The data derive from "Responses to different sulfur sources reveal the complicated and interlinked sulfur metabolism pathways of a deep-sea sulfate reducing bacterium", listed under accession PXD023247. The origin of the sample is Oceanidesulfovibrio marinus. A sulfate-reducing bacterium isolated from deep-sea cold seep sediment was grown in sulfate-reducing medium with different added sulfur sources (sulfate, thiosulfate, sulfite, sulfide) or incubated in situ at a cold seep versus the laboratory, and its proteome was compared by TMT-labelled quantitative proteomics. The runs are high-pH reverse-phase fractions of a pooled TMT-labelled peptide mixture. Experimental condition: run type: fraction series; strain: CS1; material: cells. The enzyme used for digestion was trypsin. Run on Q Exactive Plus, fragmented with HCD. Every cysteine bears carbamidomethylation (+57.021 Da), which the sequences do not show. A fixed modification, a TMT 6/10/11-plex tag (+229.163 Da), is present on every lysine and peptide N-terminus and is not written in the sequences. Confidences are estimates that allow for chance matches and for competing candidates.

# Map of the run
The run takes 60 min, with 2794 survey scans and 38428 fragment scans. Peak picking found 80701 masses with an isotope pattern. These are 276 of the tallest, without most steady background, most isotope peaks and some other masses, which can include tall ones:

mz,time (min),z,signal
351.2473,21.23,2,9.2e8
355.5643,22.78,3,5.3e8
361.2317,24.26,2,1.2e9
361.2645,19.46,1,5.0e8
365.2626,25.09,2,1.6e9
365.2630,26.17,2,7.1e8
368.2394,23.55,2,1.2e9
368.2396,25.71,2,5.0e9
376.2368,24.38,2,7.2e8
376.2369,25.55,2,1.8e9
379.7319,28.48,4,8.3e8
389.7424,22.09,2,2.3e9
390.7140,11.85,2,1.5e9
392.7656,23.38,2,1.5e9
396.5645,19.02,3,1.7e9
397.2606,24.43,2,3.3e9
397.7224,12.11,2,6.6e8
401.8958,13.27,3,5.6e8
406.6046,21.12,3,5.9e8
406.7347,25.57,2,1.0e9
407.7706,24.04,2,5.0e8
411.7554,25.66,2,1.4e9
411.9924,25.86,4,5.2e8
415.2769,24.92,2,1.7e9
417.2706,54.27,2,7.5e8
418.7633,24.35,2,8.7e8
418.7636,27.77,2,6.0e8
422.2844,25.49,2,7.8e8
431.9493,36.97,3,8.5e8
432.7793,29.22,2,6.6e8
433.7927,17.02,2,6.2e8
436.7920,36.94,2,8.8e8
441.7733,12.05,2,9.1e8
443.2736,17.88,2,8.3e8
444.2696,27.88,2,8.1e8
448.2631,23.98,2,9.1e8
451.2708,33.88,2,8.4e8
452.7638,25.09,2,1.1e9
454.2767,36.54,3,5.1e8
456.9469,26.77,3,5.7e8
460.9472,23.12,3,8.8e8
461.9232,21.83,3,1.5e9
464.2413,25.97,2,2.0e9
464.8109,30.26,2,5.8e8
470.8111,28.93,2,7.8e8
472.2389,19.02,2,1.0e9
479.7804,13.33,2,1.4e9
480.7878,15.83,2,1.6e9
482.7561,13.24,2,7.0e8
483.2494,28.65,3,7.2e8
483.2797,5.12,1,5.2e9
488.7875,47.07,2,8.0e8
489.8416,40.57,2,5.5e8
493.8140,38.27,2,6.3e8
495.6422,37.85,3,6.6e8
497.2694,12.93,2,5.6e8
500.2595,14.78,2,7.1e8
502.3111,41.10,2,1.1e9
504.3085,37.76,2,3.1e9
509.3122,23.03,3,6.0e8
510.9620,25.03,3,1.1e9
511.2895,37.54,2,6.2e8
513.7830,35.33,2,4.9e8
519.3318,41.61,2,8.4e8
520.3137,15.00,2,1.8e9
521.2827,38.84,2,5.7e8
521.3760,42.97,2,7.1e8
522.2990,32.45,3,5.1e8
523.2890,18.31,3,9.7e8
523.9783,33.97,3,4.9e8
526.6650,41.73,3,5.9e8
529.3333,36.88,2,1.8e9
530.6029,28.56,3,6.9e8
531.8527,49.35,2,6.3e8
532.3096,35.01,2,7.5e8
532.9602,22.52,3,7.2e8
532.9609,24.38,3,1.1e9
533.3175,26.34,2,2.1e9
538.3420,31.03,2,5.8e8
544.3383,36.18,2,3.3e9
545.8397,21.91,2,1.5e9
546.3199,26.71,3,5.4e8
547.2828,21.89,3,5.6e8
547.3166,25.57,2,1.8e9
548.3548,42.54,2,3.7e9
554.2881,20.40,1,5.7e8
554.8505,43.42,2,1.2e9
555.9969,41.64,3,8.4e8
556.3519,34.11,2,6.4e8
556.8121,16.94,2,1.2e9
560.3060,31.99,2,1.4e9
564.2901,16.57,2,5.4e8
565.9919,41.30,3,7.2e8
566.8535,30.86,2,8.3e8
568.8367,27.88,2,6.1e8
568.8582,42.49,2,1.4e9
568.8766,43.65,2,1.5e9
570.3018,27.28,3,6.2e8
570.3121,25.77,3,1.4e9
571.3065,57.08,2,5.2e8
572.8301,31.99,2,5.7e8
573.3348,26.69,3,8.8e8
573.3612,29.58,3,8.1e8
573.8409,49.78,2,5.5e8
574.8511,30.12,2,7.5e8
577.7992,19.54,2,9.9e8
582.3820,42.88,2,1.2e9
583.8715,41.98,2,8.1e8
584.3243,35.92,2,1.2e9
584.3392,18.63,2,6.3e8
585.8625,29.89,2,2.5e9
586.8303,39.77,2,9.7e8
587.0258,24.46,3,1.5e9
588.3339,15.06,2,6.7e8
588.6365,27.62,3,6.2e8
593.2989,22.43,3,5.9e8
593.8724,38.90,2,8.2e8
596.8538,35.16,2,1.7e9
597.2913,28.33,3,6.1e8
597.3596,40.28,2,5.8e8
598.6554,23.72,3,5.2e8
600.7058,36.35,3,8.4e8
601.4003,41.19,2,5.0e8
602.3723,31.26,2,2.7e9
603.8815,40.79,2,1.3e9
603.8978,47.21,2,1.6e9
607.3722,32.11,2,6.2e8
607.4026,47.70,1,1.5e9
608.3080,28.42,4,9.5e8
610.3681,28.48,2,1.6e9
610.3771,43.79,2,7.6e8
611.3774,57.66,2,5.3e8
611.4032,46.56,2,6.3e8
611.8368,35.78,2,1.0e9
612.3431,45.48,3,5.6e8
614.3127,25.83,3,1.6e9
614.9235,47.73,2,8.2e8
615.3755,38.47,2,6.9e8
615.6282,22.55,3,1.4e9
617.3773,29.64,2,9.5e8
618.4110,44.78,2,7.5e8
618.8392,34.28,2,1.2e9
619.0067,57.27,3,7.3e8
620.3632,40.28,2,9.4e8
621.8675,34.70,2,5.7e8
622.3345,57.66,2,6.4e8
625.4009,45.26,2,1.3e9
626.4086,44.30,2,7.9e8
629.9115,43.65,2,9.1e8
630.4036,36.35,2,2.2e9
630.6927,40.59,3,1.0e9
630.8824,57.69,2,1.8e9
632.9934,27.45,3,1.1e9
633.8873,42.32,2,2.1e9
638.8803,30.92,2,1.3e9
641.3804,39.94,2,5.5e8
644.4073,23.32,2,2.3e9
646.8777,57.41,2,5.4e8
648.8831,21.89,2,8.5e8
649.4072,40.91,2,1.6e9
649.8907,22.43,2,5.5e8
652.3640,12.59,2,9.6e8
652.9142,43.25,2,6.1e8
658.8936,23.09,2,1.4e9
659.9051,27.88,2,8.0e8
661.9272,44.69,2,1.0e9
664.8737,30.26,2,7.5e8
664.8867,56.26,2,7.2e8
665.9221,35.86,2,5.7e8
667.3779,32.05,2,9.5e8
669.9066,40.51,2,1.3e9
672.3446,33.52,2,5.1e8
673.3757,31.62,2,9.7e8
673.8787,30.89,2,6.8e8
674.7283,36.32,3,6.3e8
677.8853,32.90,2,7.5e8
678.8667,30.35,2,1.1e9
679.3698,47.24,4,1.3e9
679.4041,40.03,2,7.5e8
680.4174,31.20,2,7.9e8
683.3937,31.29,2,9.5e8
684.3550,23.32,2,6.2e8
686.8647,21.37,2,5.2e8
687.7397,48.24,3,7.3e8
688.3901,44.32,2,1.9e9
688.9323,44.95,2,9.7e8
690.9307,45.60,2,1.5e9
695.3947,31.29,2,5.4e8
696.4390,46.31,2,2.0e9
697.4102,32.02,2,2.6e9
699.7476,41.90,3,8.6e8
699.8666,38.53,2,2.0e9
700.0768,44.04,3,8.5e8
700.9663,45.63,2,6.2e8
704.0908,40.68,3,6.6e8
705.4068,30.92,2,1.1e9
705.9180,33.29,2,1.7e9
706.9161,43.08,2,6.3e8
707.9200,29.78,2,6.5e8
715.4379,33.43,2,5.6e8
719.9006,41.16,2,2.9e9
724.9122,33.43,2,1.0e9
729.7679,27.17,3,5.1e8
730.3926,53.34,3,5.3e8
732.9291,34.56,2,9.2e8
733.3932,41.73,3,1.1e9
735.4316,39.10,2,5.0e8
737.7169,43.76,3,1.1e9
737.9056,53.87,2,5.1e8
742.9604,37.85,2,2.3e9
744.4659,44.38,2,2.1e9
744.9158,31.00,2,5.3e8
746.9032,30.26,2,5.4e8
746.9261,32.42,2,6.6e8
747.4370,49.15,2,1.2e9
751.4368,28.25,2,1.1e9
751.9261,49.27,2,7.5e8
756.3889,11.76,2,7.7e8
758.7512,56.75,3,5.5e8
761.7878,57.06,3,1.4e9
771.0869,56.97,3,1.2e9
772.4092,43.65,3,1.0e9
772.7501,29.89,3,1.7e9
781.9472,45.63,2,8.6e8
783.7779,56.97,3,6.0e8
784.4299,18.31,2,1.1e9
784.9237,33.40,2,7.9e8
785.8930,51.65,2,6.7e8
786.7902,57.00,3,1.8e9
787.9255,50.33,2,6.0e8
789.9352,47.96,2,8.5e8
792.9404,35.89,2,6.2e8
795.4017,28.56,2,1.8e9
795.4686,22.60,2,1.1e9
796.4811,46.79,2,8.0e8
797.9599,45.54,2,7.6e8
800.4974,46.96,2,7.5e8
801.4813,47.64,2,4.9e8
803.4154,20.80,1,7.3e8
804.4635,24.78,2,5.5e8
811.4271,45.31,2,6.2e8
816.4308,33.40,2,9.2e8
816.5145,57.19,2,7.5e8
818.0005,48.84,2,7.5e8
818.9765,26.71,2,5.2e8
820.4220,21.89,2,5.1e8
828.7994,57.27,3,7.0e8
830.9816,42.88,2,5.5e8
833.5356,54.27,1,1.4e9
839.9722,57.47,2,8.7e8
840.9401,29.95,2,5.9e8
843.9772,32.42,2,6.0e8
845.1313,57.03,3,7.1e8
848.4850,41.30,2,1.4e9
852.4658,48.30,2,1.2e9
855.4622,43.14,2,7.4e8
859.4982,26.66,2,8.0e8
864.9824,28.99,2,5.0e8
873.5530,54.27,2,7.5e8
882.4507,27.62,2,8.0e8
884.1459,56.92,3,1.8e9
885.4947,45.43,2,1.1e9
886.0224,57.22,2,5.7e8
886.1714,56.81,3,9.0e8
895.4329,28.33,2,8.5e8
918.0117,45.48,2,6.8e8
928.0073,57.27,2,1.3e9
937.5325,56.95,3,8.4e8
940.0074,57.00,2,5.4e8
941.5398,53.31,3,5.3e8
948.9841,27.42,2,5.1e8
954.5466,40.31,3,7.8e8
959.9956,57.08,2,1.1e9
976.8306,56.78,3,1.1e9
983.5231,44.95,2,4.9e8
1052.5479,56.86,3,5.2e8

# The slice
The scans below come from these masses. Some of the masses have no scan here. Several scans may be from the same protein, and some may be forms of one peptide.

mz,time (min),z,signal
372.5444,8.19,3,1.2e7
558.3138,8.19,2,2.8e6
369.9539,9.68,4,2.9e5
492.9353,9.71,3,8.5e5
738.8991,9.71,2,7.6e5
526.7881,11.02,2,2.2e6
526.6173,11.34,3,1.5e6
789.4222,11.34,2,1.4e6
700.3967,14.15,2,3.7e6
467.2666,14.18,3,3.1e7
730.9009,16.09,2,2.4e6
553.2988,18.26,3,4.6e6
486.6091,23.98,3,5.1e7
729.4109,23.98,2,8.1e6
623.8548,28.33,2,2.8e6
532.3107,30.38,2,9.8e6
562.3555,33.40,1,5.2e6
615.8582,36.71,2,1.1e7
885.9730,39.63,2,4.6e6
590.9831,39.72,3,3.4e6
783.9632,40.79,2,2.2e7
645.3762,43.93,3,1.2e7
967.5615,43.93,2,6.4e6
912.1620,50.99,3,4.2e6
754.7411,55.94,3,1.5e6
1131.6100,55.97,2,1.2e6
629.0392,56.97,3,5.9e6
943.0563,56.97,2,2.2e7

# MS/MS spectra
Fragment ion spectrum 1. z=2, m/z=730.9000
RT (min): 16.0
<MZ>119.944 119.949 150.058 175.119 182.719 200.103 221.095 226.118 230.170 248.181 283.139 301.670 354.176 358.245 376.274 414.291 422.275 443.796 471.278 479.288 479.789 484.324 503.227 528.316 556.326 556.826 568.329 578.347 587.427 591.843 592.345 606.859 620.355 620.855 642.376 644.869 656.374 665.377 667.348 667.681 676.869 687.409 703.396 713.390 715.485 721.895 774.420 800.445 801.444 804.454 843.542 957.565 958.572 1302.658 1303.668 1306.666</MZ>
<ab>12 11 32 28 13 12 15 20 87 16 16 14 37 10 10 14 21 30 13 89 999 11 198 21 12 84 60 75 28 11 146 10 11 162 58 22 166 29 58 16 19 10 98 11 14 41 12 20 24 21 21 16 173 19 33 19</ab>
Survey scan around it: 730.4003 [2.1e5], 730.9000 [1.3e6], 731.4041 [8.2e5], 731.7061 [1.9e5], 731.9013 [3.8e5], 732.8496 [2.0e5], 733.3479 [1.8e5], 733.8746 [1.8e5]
Identified fragments:
150.058: y1
200.103: internal AGA
221.095: y2
226.118: internal PGA
230.170: whole tag
283.139: internal PGAG
354.176: internal PGAGA
503.227: y6
528.316: b5 2+
556.826: b6 2+
587.427: b1
592.345: b7 2+
620.855: b8 2+
656.374: b9 2+
715.485: b2
721.895: prec-H2O 2+
843.542: b3
958.572: b4
Possible peptides:
* KQQDPGAGAM [high]

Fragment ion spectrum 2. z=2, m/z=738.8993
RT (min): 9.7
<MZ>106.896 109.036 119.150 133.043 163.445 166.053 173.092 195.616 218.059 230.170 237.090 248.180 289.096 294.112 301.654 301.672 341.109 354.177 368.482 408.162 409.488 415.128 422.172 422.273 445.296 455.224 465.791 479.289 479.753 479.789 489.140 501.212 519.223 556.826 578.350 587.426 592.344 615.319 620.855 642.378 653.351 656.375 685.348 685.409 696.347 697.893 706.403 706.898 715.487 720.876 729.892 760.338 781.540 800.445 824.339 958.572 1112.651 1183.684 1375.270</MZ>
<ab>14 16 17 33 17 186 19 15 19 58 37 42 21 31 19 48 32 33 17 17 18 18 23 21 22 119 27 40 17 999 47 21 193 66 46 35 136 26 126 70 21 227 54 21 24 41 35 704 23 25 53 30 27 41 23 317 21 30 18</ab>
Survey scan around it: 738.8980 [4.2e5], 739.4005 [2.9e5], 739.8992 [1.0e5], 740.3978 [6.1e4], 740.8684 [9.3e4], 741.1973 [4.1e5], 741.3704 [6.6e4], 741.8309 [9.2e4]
Compared with scan 1, this peptide measures about 16.00 Da heavier. Shared peaks include scan 1's b1, b2, b4, b6 2+, b7 2+, b8 2+ and b9 2+. Shifted by that mass: scan 1's y1 to 166.053, y2 to 237.090, y6 to 519.223.
Identified fragments:
166.053: y1
173.092: y2-CH4SO
230.170: whole tag
237.090: y2
294.112: y3
354.177: internal PGAGA
422.172: y5
455.224: y6-CH4SO
519.223: y6
556.826: b6 2+
587.426: b1
592.344: b7 2+
620.855: b8 2+
656.375: b9 2+
706.898: prec-CH4SO 2+
715.487: b2
729.892: prec-H2O 2+
958.572: b4
1112.651: b6
1183.684: b7
Possible peptides:
* KQQDPGAGAM[Oxidation] [high]

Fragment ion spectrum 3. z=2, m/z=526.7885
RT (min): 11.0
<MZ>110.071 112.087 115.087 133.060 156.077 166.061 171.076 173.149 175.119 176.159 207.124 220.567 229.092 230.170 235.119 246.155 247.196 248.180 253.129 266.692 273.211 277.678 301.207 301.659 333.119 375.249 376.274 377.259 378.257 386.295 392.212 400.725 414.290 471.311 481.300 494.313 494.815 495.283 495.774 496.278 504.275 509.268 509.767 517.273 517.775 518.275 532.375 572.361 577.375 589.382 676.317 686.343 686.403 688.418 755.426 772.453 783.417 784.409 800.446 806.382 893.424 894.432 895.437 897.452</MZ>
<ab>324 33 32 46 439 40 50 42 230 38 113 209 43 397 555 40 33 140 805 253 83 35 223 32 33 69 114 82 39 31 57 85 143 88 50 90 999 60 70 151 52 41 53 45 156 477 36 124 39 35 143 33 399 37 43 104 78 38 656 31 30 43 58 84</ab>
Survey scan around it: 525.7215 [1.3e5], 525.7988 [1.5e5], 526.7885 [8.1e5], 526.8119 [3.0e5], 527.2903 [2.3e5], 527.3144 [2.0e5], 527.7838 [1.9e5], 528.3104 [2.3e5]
Identified fragments:
110.071: immonium H
156.077: y1
229.092: internal NN
230.170: whole tag
235.119: y2-H2O
253.129: y2
273.211: a1
301.207: b1
386.295: a2
414.290: b2
471.311: b3
518.275: prec-NH3 2+
572.361: b4
686.403: b5
772.453: a6
783.417: b6-NH3
800.446: b6
Possible peptides:
* AIGTNNPH [high]

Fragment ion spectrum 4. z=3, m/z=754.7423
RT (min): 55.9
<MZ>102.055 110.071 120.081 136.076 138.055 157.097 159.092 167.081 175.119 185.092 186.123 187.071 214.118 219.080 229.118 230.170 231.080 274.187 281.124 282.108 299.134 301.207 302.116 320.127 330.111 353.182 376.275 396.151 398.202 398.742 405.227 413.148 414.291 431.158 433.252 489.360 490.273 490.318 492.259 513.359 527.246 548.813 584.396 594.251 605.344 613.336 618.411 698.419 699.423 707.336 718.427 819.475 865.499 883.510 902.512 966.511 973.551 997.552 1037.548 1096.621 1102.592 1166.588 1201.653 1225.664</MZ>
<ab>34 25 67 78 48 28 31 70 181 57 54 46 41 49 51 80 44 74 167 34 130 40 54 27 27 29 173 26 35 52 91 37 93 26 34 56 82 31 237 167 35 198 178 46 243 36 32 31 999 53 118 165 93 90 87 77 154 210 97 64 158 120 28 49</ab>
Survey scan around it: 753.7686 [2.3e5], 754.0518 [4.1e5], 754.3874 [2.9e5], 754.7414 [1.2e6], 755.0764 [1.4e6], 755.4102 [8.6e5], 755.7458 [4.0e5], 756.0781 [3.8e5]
Identified fragments:
102.055: immonium E
157.097: internal PS-CO
167.081: internal PS-H2O
175.119: y1
185.092: internal PS
186.123: internal NV-CO
187.071: internal AD
214.118: internal NV
219.080: internal AM[Oxidation]
229.118: internal VE
230.170: whole tag
274.187: y2
281.124: internal PSN-H2O
299.134: internal PSN
301.207: b1
302.116: internal AM[Oxidation]T-H2O
320.127: internal AM[Oxidation]T
398.202: internal PSNV
405.227: y3
414.291: b2
492.259: y4
513.359: b3
527.246: internal PSNVE
584.396: b4
605.344: y5
699.423: b5
718.427: y6
819.475: y7
865.499: b7-H2O
883.510: b7
902.512: y8-CH4SO
966.511: y8
973.551: y9-CH4SO
997.552: b8
1037.548: y9
1096.621: b9
1102.592: y10-CH4SO
1166.588: y10
1201.653: y11-CH4SO
1225.664: b10
Possible peptides:
* ALVADPSNVEAM[Oxidation]TLLSMVR [high]

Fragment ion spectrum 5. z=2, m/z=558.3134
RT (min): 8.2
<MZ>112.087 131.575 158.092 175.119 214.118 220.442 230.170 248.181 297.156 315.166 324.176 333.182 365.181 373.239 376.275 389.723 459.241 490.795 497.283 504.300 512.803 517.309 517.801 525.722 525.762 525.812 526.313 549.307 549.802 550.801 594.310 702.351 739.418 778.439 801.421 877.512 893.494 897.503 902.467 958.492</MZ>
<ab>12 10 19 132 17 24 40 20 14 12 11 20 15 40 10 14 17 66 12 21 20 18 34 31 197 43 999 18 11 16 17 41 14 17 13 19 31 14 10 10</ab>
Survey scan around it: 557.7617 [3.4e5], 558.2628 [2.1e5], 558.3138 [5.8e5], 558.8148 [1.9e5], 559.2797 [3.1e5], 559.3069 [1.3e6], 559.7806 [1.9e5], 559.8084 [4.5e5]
Identified fragments:
112.087: immonium R-NH3
158.092: y1-NH3
175.119: y1
230.170: whole tag
365.181: b4 2+
526.313: prec-CH4SO 2+
549.307: prec-H2O 2+
549.802: prec-NH3 2+
739.418: y6
778.439: b5-CH4SO
877.512: b6-CH4SO
Possible peptides:
* M[Oxidation]NHTLVR [fairly high]

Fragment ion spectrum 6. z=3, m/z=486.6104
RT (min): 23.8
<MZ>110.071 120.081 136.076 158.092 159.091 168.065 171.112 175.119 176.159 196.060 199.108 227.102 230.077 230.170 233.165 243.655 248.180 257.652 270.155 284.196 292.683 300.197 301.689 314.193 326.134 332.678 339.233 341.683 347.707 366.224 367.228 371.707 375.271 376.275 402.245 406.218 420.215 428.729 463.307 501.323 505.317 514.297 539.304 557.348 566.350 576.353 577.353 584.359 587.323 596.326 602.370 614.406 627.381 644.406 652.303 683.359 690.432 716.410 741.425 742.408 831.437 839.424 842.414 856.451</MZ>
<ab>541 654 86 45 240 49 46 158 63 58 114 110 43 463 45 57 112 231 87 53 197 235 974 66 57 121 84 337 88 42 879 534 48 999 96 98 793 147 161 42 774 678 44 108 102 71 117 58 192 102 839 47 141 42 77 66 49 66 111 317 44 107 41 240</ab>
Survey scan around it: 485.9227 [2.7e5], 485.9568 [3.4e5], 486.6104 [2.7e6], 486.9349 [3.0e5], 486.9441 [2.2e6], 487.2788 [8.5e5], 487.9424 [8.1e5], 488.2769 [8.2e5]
Identified fragments:
110.071: immonium H
120.081: immonium F
199.108: internal PE-CO
227.102: internal PE
230.077: internal DN
230.170: whole tag
257.652: b2 2+
292.683: y3-H2O 2+
301.689: y3 2+
314.193: b3 2+
339.233: a1
367.228: b1
371.707: b4 2+
376.275: y1
420.215: b5-NH3 2+
428.729: b5 2+
505.317: y2
514.297: b2
584.359: y3-H2O
602.370: y3
627.381: b3
716.410: y4
742.408: b4
831.437: y5
839.424: b5-NH3
856.451: b5
Possible peptides:
* HFLDNPEK [high]
Probable co-eluting peptide: ELDWSGHVQR [z=3] - y1 175.119, y3 402.245, y4 539.304, b3 587.323, y5 596.326, y6 683.359

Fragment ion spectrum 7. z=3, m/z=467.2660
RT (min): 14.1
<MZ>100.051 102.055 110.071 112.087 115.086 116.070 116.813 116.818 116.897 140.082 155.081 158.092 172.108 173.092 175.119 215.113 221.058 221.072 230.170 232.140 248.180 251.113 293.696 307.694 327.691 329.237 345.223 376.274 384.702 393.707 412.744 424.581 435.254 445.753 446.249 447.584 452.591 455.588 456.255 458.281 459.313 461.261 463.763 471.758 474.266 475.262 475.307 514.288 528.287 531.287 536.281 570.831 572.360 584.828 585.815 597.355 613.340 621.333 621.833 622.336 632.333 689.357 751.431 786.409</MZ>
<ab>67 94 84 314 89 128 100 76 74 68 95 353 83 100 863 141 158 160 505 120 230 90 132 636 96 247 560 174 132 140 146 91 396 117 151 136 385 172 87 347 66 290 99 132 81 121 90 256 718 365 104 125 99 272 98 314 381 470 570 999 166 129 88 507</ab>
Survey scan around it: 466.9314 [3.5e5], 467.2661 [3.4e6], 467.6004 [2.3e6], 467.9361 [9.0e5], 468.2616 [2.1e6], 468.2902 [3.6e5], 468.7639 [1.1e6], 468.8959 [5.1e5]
Identified fragments:
102.055: immonium E
112.087: immonium R-NH3
155.081: internal PG
158.092: y1-NH3
175.119: y1
215.113: y2-NH3
230.170: whole tag
232.140: y2
307.694: b3 2+
329.237: b1
345.223: y3
384.702: y8-H2O 2+
393.707: y8 2+
435.254: b6 2+
456.255: y4-H2O
458.281: b2
461.261: prec-H2O 3+
463.763: b7 2+
471.758: y9 2+
474.266: y4
528.287: b8 2+
531.287: y5
536.281: y10 2+
584.828: b9 2+
597.355: b3-NH3
613.340: b10 2+
632.333: y6
689.357: y7
751.431: b5-NH3
786.409: y8
Possible peptides:
* VERPGTGELGR [high]

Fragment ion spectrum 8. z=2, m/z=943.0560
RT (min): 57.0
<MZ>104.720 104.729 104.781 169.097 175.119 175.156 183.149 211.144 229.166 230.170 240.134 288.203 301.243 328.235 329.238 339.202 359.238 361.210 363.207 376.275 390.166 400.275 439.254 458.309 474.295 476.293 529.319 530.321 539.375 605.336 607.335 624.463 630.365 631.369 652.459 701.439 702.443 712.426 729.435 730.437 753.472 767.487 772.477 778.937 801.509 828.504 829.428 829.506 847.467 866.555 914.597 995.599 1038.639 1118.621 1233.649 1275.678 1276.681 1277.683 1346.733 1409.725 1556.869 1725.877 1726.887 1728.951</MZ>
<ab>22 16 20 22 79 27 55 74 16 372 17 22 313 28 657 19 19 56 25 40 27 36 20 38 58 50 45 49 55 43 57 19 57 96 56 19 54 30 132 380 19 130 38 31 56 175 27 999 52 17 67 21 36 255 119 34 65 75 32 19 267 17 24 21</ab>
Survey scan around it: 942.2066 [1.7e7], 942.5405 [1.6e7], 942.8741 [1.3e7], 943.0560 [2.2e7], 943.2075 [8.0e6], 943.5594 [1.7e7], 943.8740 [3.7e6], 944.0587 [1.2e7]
Identified fragments:
175.119: y1
230.170: whole tag
301.243: a1
329.238: b1
390.166: internal PYE
439.254: internal PLID
458.309: y4
539.375: b3
624.463: a4
652.459: b4
767.487: b5
778.937: y14 2+
847.467: y7
1038.639: b8
1118.621: y10
1233.649: y11
1346.733: y12
1556.869: y14
Possible peptides:
* VPLIDGTLPYEILGR [high]

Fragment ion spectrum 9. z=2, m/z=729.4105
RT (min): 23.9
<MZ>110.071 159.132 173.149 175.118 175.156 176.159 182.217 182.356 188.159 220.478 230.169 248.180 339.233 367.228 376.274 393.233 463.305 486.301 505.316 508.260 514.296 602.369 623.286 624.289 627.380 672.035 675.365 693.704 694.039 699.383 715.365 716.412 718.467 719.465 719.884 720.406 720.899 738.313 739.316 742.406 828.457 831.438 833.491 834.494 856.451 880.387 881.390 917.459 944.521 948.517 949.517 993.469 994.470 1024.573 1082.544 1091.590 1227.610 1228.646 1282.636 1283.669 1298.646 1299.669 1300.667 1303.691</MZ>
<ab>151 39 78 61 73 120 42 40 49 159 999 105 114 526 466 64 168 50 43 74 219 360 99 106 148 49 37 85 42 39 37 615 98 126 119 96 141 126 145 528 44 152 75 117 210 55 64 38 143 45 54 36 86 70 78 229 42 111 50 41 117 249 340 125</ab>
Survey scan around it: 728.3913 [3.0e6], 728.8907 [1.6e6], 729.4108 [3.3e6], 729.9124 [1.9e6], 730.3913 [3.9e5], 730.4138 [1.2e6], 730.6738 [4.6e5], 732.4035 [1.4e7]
Same neutral mass as scan 6, in a different charge state and at about the same time. The peaks in common include that scan's b3, b4, b5, y1, y2, y3, y4 and y5.
Identified fragments:
110.071: immonium H
230.169: whole tag
339.233: a1
367.228: b1
376.274: y1
486.301: a2
505.316: y2
514.296: b2
602.369: y3
627.380: b3
699.383: y4-NH3
716.412: y4
720.406: prec-H2O 2+
720.899: prec-NH3 2+
742.406: b4
828.457: a5
831.438: y5
856.451: b5
944.521: y6
1082.544: b7
1091.590: y7
Possible peptides:
* HFLDNPEK [high]
Probable co-eluting peptide: YDDDAAISK [z=2] - y2 463.305, b2 508.260, b3 623.286, y5 718.467, b4 738.313, y6 833.491, b6 880.387, y7 948.517, b7 993.469

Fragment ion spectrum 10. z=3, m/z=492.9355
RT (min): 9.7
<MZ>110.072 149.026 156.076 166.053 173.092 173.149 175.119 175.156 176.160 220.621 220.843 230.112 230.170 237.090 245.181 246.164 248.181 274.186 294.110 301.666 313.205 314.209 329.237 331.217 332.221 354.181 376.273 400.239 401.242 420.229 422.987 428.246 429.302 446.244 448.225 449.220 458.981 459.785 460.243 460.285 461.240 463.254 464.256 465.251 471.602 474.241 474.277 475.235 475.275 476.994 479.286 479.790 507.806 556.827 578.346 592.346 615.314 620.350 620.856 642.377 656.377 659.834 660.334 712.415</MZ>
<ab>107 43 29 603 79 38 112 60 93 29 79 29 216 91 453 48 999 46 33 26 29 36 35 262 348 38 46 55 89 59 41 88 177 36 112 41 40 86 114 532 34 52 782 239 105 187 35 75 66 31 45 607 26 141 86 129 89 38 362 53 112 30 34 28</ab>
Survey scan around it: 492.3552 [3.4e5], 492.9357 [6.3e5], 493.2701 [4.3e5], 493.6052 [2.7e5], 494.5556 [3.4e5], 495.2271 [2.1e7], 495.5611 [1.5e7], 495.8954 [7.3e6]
Same neutral mass as scan 2, in a different charge state and at about the same time. Recurring here: scan 2's b6 2+, b7 2+, b8 2+, b9 2+, y1, y2 and y3.
Identified fragments:
166.053: y1
173.092: y2-CH4SO
230.112: y3-CH4SO
230.170: whole tag
237.090: y2
294.110: y3
471.602: prec-CH4SO 3+
479.790: b4 2+
556.827: b6 2+
592.346: b7 2+
620.856: b8 2+
656.377: b9 2+
Possible peptides:
* KQQDPGAGAM[Oxidation] [high]

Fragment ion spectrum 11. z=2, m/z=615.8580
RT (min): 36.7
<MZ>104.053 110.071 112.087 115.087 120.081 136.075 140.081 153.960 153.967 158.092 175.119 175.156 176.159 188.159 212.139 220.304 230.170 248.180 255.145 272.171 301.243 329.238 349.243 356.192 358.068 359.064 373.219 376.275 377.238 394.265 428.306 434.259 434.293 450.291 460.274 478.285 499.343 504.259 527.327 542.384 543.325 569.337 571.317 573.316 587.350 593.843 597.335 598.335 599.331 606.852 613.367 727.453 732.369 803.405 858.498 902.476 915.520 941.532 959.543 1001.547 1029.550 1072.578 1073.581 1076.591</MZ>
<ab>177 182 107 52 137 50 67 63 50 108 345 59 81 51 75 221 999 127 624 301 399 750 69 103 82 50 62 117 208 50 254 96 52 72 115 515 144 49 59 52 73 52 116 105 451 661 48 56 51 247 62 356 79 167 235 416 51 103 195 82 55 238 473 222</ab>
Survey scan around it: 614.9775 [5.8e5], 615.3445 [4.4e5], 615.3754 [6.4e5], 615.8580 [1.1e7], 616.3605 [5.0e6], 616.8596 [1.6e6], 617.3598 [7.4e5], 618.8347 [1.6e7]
Identified fragments:
104.053: immonium M
112.087: immonium R-NH3
158.092: y1-NH3
175.119: y1
230.170: whole tag
255.145: y2-NH3
272.171: y2
301.243: a1
329.238: b1
356.192: y3-NH3
373.219: y3
428.306: b2
499.343: b3
504.259: y4
599.331: y5-H2O
606.852: prec-H2O 2+
727.453: b5
732.369: y6
803.405: y7
858.498: b6
902.476: y8
941.532: b7-H2O
959.543: b7
Possible peptides:
* VVADIMTPR [high]

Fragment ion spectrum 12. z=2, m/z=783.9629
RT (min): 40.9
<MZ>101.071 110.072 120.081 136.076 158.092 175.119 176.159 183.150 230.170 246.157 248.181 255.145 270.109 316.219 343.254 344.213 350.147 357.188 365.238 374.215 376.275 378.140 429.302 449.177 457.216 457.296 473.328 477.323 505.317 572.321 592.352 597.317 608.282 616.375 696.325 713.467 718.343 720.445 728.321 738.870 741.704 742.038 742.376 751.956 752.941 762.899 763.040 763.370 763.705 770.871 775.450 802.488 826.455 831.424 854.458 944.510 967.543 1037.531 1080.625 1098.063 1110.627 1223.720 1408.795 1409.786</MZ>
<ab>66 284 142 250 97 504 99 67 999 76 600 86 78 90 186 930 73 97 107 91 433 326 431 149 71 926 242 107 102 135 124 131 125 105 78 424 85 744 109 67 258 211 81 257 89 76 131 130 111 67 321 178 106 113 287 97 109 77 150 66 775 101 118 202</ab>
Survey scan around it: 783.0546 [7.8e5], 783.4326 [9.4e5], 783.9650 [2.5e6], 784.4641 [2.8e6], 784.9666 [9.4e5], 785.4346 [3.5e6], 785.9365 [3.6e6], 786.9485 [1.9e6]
Identified fragments:
101.071: immonium Q
158.092: y1-NH3
175.119: y1
230.170: whole tag
246.157: y2
316.219: a1
344.213: b1
357.188: y3-NH3
374.215: y3
429.302: a2
457.296: b2
713.467: y6
775.450: prec-NH3 2+
854.458: b6
967.543: b7
1080.625: b8
1110.627: y10
1223.720: y11
Possible peptides:
* NLPGQDLLIQAR [high]
Probable co-eluting peptide: EACQLLISGCGEPLSEK [z=3] - y1 376.275, y2 505.317, y3 592.352, b4 718.343, y5 802.488, b5 831.424, b6 944.510

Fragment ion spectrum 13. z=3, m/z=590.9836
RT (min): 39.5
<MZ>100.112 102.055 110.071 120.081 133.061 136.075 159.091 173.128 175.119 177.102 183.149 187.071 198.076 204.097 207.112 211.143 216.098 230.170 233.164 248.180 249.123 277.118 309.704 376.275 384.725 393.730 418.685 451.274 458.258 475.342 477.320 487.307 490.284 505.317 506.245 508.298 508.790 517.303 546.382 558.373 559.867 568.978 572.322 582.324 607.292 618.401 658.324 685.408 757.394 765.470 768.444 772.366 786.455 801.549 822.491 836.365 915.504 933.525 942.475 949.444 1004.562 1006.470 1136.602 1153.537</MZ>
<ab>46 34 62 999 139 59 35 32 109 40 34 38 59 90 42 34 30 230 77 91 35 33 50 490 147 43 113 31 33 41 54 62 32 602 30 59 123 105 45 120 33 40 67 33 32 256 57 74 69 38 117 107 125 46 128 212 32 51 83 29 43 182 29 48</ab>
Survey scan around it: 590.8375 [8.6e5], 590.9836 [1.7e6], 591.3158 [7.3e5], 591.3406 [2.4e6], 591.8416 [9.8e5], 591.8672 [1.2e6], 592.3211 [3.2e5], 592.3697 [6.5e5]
Identified fragments:
102.055: immonium E
120.081: immonium F
216.098: internal TN
230.170: whole tag
309.704: y3 2+
376.275: y1
487.307: y2-H2O
505.317: y2
506.245: b2
607.292: b3
618.401: y3
765.470: y4
772.366: b5-CH4SO
822.491: y5
836.365: b5
942.475: b7-CH4SO
949.444: b6
1006.470: b7
1153.537: b8
Possible peptides:
* M[Oxidation]ETNDLGFIEK [high]

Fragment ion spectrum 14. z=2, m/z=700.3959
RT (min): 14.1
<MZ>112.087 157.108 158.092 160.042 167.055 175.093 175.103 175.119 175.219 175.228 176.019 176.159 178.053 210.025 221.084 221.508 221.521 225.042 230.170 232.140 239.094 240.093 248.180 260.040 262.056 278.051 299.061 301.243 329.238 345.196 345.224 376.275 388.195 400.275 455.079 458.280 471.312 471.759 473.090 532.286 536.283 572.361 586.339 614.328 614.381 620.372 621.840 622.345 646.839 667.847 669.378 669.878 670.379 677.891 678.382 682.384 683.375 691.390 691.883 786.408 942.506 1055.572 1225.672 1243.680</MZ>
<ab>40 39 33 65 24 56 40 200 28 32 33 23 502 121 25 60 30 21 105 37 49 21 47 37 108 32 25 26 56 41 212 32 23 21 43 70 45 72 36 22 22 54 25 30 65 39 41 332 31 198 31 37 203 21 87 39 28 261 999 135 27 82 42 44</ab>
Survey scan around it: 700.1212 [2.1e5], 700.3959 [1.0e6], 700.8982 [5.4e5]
Same neutral mass as scan 7, in a different charge state and at about the same time. Shared peaks include that scan's b1, b2, y1, y2, y3, y8, y9 2+ and y10 2+.
Identified fragments:
112.087: immonium R-NH3
157.108: y1-H2O
158.092: y1-NH3
175.119: y1
230.170: whole tag
232.140: y2
301.243: a1
329.238: b1
345.224: y3
458.280: b2
471.759: y9 2+
536.283: y10 2+
614.328: y6-H2O
614.381: b3
691.390: prec-H2O 2+
691.883: prec-NH3 2+
786.408: y8
942.506: y9
1055.572: b8
1225.672: b10
Possible peptides:
* VERPGTGELGR [high]

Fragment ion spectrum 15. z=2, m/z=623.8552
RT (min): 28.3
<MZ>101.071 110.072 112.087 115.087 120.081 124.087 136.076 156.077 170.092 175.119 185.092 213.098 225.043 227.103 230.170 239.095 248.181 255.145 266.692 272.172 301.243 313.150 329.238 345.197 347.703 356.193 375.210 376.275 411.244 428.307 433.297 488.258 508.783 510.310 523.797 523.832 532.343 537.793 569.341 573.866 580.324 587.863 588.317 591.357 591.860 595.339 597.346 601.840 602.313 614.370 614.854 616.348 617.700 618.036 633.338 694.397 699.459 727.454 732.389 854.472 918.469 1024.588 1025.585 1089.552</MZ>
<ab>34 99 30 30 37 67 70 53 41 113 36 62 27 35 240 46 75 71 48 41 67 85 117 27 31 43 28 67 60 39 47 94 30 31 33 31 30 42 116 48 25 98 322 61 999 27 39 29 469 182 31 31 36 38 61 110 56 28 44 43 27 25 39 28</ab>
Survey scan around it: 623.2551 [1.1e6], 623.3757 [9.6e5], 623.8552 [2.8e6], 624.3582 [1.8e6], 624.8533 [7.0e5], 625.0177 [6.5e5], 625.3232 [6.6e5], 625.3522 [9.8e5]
Compared with scan 11, this peptide measures about 15.99 Da heavier. The peaks in common include scan 11's b1, b2, b5, y1 and y2. Shifted by that mass: that scan's y8 to 918.469.
Identified fragments:
112.087: immonium R-NH3
175.119: y1
230.170: whole tag
255.145: y2-NH3
272.172: y2
301.243: a1
329.238: b1
356.193: y3-NH3
428.307: b2
569.341: y5-CH4SO
614.370: b4
614.854: prec-H2O 2+
633.338: y5
699.459: a5
727.454: b5
854.472: y8-CH4SO
918.469: y8
Possible peptides:
* VVADIM[Oxidation]TPR [high]

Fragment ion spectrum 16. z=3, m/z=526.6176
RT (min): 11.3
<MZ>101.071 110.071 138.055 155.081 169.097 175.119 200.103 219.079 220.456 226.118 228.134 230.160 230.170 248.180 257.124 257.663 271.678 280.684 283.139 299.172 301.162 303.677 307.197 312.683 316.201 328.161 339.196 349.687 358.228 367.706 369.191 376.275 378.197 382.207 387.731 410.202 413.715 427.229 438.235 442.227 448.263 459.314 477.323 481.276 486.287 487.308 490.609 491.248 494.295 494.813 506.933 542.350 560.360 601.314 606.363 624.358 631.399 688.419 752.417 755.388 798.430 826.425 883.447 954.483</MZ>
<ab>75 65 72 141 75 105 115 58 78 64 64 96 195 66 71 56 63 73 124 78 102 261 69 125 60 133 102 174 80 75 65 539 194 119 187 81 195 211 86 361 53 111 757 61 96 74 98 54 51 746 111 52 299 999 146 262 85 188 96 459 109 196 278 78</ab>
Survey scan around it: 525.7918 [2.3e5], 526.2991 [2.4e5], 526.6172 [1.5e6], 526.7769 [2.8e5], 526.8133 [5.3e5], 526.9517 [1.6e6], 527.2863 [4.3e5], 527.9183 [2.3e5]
Identified fragments:
101.071: immonium Q
155.081: internal PG
200.103: internal AGA
219.079: internal AM[Oxidation]
226.118: internal PGA
230.160: y2-H2O 2+
230.170: whole tag
257.124: internal GAGA
280.684: y3-CH4SO 2+
283.139: internal PGAG
303.677: y3-H2O 2+
312.683: y3 2+
339.196: y4-H2O 2+
358.228: b1
367.706: y5-H2O 2+
376.275: y1
459.314: y2-H2O
477.323: y2
486.287: b2
560.360: y3-CH4SO
601.314: b3
624.358: y3
631.399: y4-CH4SO
688.419: y5-CH4SO
752.417: y5
755.388: b5
798.430: a6
826.425: b6
883.447: b7
954.483: b8
Possible peptides:
* QQDPGAGAM[Oxidation]TK [high]

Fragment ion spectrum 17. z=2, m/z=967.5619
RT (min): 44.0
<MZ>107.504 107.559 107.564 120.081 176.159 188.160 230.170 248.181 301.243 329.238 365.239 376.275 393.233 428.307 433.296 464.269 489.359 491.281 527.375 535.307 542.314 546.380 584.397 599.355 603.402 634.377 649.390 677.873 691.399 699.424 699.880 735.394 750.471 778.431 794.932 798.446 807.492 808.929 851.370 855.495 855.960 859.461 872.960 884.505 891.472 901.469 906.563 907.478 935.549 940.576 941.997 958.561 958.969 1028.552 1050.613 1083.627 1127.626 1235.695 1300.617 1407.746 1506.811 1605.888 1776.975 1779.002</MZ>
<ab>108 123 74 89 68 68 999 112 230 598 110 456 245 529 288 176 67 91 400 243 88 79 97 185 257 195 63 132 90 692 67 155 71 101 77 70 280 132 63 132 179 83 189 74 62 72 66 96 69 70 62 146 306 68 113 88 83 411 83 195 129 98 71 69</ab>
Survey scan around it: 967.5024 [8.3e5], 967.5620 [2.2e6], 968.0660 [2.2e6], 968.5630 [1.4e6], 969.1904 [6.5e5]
Identified fragments:
120.081: immonium F
230.170: whole tag
301.243: a1
329.238: b1
376.275: y1
428.307: b2
433.296: y2
527.375: b3
546.380: y3
584.397: b4
603.402: y4
699.424: b5
750.471: y5
794.932: y15-NH3 2+
807.492: y6
884.505: b7
906.563: y7
958.561: prec-H2O 2+
1028.552: b9
1050.613: y9
1127.626: b10
1235.695: y11
1407.746: y13
1506.811: y14
1605.888: y15
Possible peptides:
* VVVGDGQGSVGFGLGK [high]

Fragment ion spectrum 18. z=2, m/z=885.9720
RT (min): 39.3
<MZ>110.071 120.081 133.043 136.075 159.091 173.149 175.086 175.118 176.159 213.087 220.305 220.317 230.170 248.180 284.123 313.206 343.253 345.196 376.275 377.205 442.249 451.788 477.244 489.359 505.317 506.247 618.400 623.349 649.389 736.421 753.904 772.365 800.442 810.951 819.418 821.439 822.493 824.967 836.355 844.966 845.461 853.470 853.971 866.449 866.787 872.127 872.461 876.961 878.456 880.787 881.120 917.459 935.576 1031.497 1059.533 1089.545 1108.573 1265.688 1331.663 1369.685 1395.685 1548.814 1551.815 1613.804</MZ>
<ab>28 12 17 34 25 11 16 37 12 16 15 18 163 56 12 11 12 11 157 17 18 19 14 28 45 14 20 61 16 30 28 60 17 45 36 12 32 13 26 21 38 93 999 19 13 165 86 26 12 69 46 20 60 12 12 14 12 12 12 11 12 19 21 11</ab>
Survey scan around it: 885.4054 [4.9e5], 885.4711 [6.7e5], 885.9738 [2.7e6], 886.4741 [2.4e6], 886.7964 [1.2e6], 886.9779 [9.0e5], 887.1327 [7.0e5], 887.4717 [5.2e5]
The same neutral mass as scan 13, at another charge and at about the same time. Shared peaks include scan 13's b2, b5, y1, y2, y3 and y5.
Identified fragments:
120.081: immonium F
230.170: whole tag
376.275: y1
377.205: b1
442.249: b2-CH4SO
505.317: y2
506.247: b2
618.400: y3
772.365: b5-CH4SO
822.493: y5
836.355: b5
853.971: prec-CH4SO 2+
876.961: prec-H2O 2+
935.576: y6
1089.545: b8-CH4SO
1265.688: y9
1331.663: b10-CH4SO
Possible peptides:
* M[Oxidation]ETNDLGFIEK [fairly high]

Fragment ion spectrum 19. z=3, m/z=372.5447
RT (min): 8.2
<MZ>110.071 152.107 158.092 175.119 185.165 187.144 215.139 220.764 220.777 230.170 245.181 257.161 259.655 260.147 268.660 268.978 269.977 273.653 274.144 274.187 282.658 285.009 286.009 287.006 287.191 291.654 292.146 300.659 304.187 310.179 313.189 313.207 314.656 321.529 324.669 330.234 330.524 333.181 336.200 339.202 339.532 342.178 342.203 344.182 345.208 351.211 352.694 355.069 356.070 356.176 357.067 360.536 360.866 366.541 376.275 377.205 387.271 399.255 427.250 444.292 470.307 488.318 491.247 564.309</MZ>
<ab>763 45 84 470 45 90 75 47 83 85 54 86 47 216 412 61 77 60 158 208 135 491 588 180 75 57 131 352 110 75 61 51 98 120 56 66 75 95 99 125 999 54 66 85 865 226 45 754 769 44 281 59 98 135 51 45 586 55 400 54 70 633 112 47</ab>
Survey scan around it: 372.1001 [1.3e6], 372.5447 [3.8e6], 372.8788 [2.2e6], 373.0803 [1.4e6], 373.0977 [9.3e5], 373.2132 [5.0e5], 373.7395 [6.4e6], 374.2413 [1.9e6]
Identified fragments:
110.071: immonium H
158.092: y1-NH3
175.119: y1
230.170: whole tag
257.161: y2-NH3
274.187: y2
304.187: y5-H2O 2+
313.189: y5 2+
314.656: b3 2+
351.211: prec-CH4SO 3+
356.176: b4-H2O 2+
366.541: prec-H2O 3+
377.205: b1
387.271: y3
427.250: b2-CH4SO
470.307: y4-H2O
488.318: y4
491.247: b2
564.309: b3-CH4SO
Possible peptides:
* M[Oxidation]NHTLVR [high]

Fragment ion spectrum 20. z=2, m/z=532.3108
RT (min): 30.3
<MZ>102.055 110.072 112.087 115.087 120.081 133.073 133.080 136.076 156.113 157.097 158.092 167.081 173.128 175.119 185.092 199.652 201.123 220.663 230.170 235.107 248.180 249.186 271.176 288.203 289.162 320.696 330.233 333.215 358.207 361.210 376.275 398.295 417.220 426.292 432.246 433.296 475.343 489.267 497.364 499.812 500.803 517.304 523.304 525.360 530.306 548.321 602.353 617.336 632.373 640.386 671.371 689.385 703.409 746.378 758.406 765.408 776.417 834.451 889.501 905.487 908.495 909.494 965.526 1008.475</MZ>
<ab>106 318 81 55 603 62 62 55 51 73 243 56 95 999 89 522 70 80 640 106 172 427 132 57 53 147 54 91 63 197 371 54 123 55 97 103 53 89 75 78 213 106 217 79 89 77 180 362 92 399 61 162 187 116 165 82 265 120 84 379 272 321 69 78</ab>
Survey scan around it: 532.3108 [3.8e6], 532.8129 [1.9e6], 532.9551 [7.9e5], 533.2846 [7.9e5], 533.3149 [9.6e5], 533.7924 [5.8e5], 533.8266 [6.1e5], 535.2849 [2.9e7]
Identified fragments:
112.087: immonium R-NH3
158.092: y1-NH3
175.119: y1
230.170: whole tag
271.176: y2-NH3
288.203: y2
333.215: a1
358.207: y3-NH3
361.210: b1
432.246: b2
489.267: b3
523.304: prec-H2O 2+
602.353: b4
632.373: y6
671.371: b5-H2O
689.385: b5
703.409: y7
758.406: b6-H2O
776.417: b6
889.501: b7
Possible peptides:
* MAGLSSLR [high]

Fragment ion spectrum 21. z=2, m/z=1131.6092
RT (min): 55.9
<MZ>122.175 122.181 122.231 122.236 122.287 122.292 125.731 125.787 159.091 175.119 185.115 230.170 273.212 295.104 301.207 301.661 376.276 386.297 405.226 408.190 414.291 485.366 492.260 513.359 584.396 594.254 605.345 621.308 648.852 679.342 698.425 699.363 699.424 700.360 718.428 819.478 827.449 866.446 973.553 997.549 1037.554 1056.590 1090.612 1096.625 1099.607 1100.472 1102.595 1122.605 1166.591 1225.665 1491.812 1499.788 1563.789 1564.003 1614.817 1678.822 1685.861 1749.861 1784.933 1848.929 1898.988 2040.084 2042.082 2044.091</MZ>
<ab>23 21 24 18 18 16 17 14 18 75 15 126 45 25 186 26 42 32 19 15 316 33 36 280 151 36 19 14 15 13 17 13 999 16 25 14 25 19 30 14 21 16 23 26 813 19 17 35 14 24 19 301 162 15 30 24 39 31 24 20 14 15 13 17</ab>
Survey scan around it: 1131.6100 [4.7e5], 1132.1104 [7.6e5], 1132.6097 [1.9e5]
The same neutral mass as scan 4, at another charge and at about the same time. Shared peaks include scan 4's y1, y3, y4, y5, y6, y7, y9 and y10.
Identified fragments:
175.119: y1
230.170: whole tag
273.212: a1
301.207: b1
386.297: a2
405.226: y3
414.291: b2
485.366: a3
492.260: y4
513.359: b3
584.396: b4
605.345: y5
699.424: b5
718.428: y6
819.478: y7
973.553: y9-CH4SO
997.549: b8
1037.554: y9
1096.625: b9
1099.607: prec-CH4SO 2+
1102.595: y10-CH4SO
1122.605: prec-H2O 2+
1166.591: y10
1225.665: b10
1499.788: y14-CH4SO
1563.789: y14
1614.817: y15-CH4SO
1678.822: y15
1685.861: y16-CH4SO
1749.861: y16
1784.933: y17-CH4SO
1848.929: y17
Possible peptides:
* ALVADPSNVEAM[Oxidation]TLLSMVR [high]

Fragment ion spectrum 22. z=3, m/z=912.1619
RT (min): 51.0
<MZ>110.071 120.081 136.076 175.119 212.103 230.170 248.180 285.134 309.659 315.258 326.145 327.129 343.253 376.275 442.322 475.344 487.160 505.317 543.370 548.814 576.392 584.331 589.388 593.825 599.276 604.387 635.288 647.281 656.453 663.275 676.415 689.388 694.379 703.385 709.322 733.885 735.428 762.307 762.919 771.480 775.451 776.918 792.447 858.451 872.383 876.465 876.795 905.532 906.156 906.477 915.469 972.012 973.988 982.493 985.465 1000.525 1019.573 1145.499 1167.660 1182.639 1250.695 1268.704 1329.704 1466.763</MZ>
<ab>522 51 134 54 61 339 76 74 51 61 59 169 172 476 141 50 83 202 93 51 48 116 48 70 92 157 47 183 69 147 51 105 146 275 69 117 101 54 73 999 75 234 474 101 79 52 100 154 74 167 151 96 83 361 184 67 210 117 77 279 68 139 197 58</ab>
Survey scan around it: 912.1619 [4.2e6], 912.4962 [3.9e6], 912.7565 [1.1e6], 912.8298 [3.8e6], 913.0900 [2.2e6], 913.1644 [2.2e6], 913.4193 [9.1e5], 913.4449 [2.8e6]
Identified fragments:
110.071: immonium H
120.081: immonium F
136.076: immonium Y
212.103: internal PN
230.170: whole tag
285.134: internal HF
315.258: a1
326.145: internal PNN
327.129: internal DPN
343.253: b1
376.275: y1
442.322: b2
505.317: y2
543.370: b3
604.387: y3
635.288: internal PNNATH
656.453: b4
694.379: b11-H2O 2+
703.385: b11 2+
733.885: y10 2+
735.428: y4
771.480: b5
776.918: b12 2+
792.447: y5
858.451: b13 2+
905.532: y6
906.156: prec-H2O 3+
906.477: prec-NH3 3+
915.469: b14 2+
972.012: b15 2+
973.988: y15-NH3 2+
982.493: y15 2+
1000.525: b16 2+
1019.573: y7
1167.660: b9
1182.639: y8
1250.695: b10-H2O
1268.704: b10
1329.704: y9
1466.763: y10
Possible peptides:
* LVTLDPNNATHFYNLGMVEK [high]

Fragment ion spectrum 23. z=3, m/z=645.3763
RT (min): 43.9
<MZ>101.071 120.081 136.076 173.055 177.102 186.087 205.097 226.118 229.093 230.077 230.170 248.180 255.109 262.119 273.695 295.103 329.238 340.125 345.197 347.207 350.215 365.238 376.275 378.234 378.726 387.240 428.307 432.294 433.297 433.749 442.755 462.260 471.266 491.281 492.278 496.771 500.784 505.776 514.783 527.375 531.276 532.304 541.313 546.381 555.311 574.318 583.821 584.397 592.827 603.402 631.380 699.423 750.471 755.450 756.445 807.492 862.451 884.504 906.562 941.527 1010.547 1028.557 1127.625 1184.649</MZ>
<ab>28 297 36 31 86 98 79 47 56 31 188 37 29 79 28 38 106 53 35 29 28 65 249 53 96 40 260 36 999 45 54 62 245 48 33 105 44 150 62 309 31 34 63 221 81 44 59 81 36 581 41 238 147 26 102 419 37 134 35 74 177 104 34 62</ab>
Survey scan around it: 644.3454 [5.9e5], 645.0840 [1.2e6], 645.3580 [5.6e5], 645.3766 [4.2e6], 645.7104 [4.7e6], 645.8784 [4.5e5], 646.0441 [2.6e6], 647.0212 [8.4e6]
The same neutral mass as scan 17, in a different charge state and at about the same time. Recurring here: that scan's b10, y1, y2, y3, y4, y5, y6 and y7.
Identified fragments:
101.071: immonium Q
120.081: immonium F
173.055: internal GD
177.102: internal GF-CO
186.087: internal GQ
205.097: internal GF
230.077: internal GDG
230.170: whole tag
262.119: internal GFG
273.695: y3 2+
329.238: b1
376.275: y1
428.307: b2
433.297: y2
527.375: b3
546.381: y3
584.397: b4
603.402: y4
699.423: b5
750.471: y5
756.445: b6
807.492: y6
884.504: b7
906.562: y7
941.527: b8
1010.547: b9-H2O
1028.557: b9
1127.625: b10
1184.649: b11
Possible peptides:
* VVVGDGQGSVGFGLGK [high]

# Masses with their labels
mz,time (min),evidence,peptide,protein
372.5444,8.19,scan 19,M[Oxidation]NHTLVR,Tetratricopeptide repeat protein (A0A6P1ZIW5)
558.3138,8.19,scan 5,M[Oxidation]NHTLVR,Tetratricopeptide repeat protein (A0A6P1ZIW5)
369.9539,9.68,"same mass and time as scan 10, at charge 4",KQQDPGAGAM[Oxidation],Tetratricopeptide repeat protein (A0A6P1ZIW5)
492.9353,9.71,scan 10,KQQDPGAGAM[Oxidation],Tetratricopeptide repeat protein (A0A6P1ZIW5)
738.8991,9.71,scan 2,KQQDPGAGAM[Oxidation],Tetratricopeptide repeat protein (A0A6P1ZIW5)
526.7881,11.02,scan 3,AIGTNNPH,rpsE
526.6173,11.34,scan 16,QQDPGAGAM[Oxidation]TK,Tetratricopeptide repeat protein (A0A6P1ZIW5)
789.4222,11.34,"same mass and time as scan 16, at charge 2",QQDPGAGAM[Oxidation]TK,Tetratricopeptide repeat protein (A0A6P1ZIW5)
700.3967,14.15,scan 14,VERPGTGELGR,CoA transferase (A0A6P1ZKA2)
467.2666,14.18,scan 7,VERPGTGELGR,CoA transferase (A0A6P1ZKA2)
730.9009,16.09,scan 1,KQQDPGAGAM,Tetratricopeptide repeat protein (A0A6P1ZIW5)
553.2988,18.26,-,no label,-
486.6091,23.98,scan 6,HFLDNPEK,Tetratricopeptide repeat protein (A0A6P1ZIW5)
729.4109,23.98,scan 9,HFLDNPEK,Tetratricopeptide repeat protein (A0A6P1ZIW5)
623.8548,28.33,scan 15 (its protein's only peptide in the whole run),VVADIM[Oxidation]TPR,HlyC/CorC family transporter (A0ABX6NCX0) (rests on one peptide)
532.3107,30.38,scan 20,MAGLSSLR,rpsE
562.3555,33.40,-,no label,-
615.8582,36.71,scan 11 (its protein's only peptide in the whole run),VVADIMTPR,HlyC/CorC family transporter (A0ABX6NCX0) (rests on one peptide)
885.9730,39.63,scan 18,M[Oxidation]ETNDLGFIEK,rpsE
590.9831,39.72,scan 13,M[Oxidation]ETNDLGFIEK,rpsE
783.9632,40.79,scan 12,NLPGQDLLIQAR,CoA transferase (A0A6P1ZKA2)
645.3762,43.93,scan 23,VVVGDGQGSVGFGLGK,rpsE
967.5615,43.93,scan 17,VVVGDGQGSVGFGLGK,rpsE
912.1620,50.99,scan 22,LVTLDPNNATHFYNLGMVEK,Tetratricopeptide repeat protein (A0A6P1ZIW5)
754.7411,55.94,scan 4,ALVADPSNVEAM[Oxidation]TLLSMVR,Tetratricopeptide repeat protein (A0A6P1ZIW5)
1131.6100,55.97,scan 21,ALVADPSNVEAM[Oxidation]TLLSMVR,Tetratricopeptide repeat protein (A0A6P1ZIW5)
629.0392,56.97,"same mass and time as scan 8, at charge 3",VPLIDGTLPYEILGR,rpsE
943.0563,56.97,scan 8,VPLIDGTLPYEILGR,rpsE

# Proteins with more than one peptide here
- Scans 1, 2, 4, 5, 6, 9, 10, 16, 19, 21 and 22: 6 peptides of Tetratricopeptide repeat protein (DQK91_13030, A0A6P1ZIW5). These scans cover residues 19-30, 56-62, 160-178 and 194-221 of its 276 residues.
- Scans 3, 8, 13, 17, 18, 20 and 23: 5 peptides of Small ribosomal subunit protein uS5 (rpsE, A0A6P1ZFA3). These scans cover residues 1-11, 34-49, 71-85, 124-131 and 138-145 of its 163 residues.
- Scans 7, 12 and 14: 2 peptides of CoA transferase (DQK91_08025, A0A6P1ZKA2). These scans cover residues 37-47 and 138-149 of its 383 residues.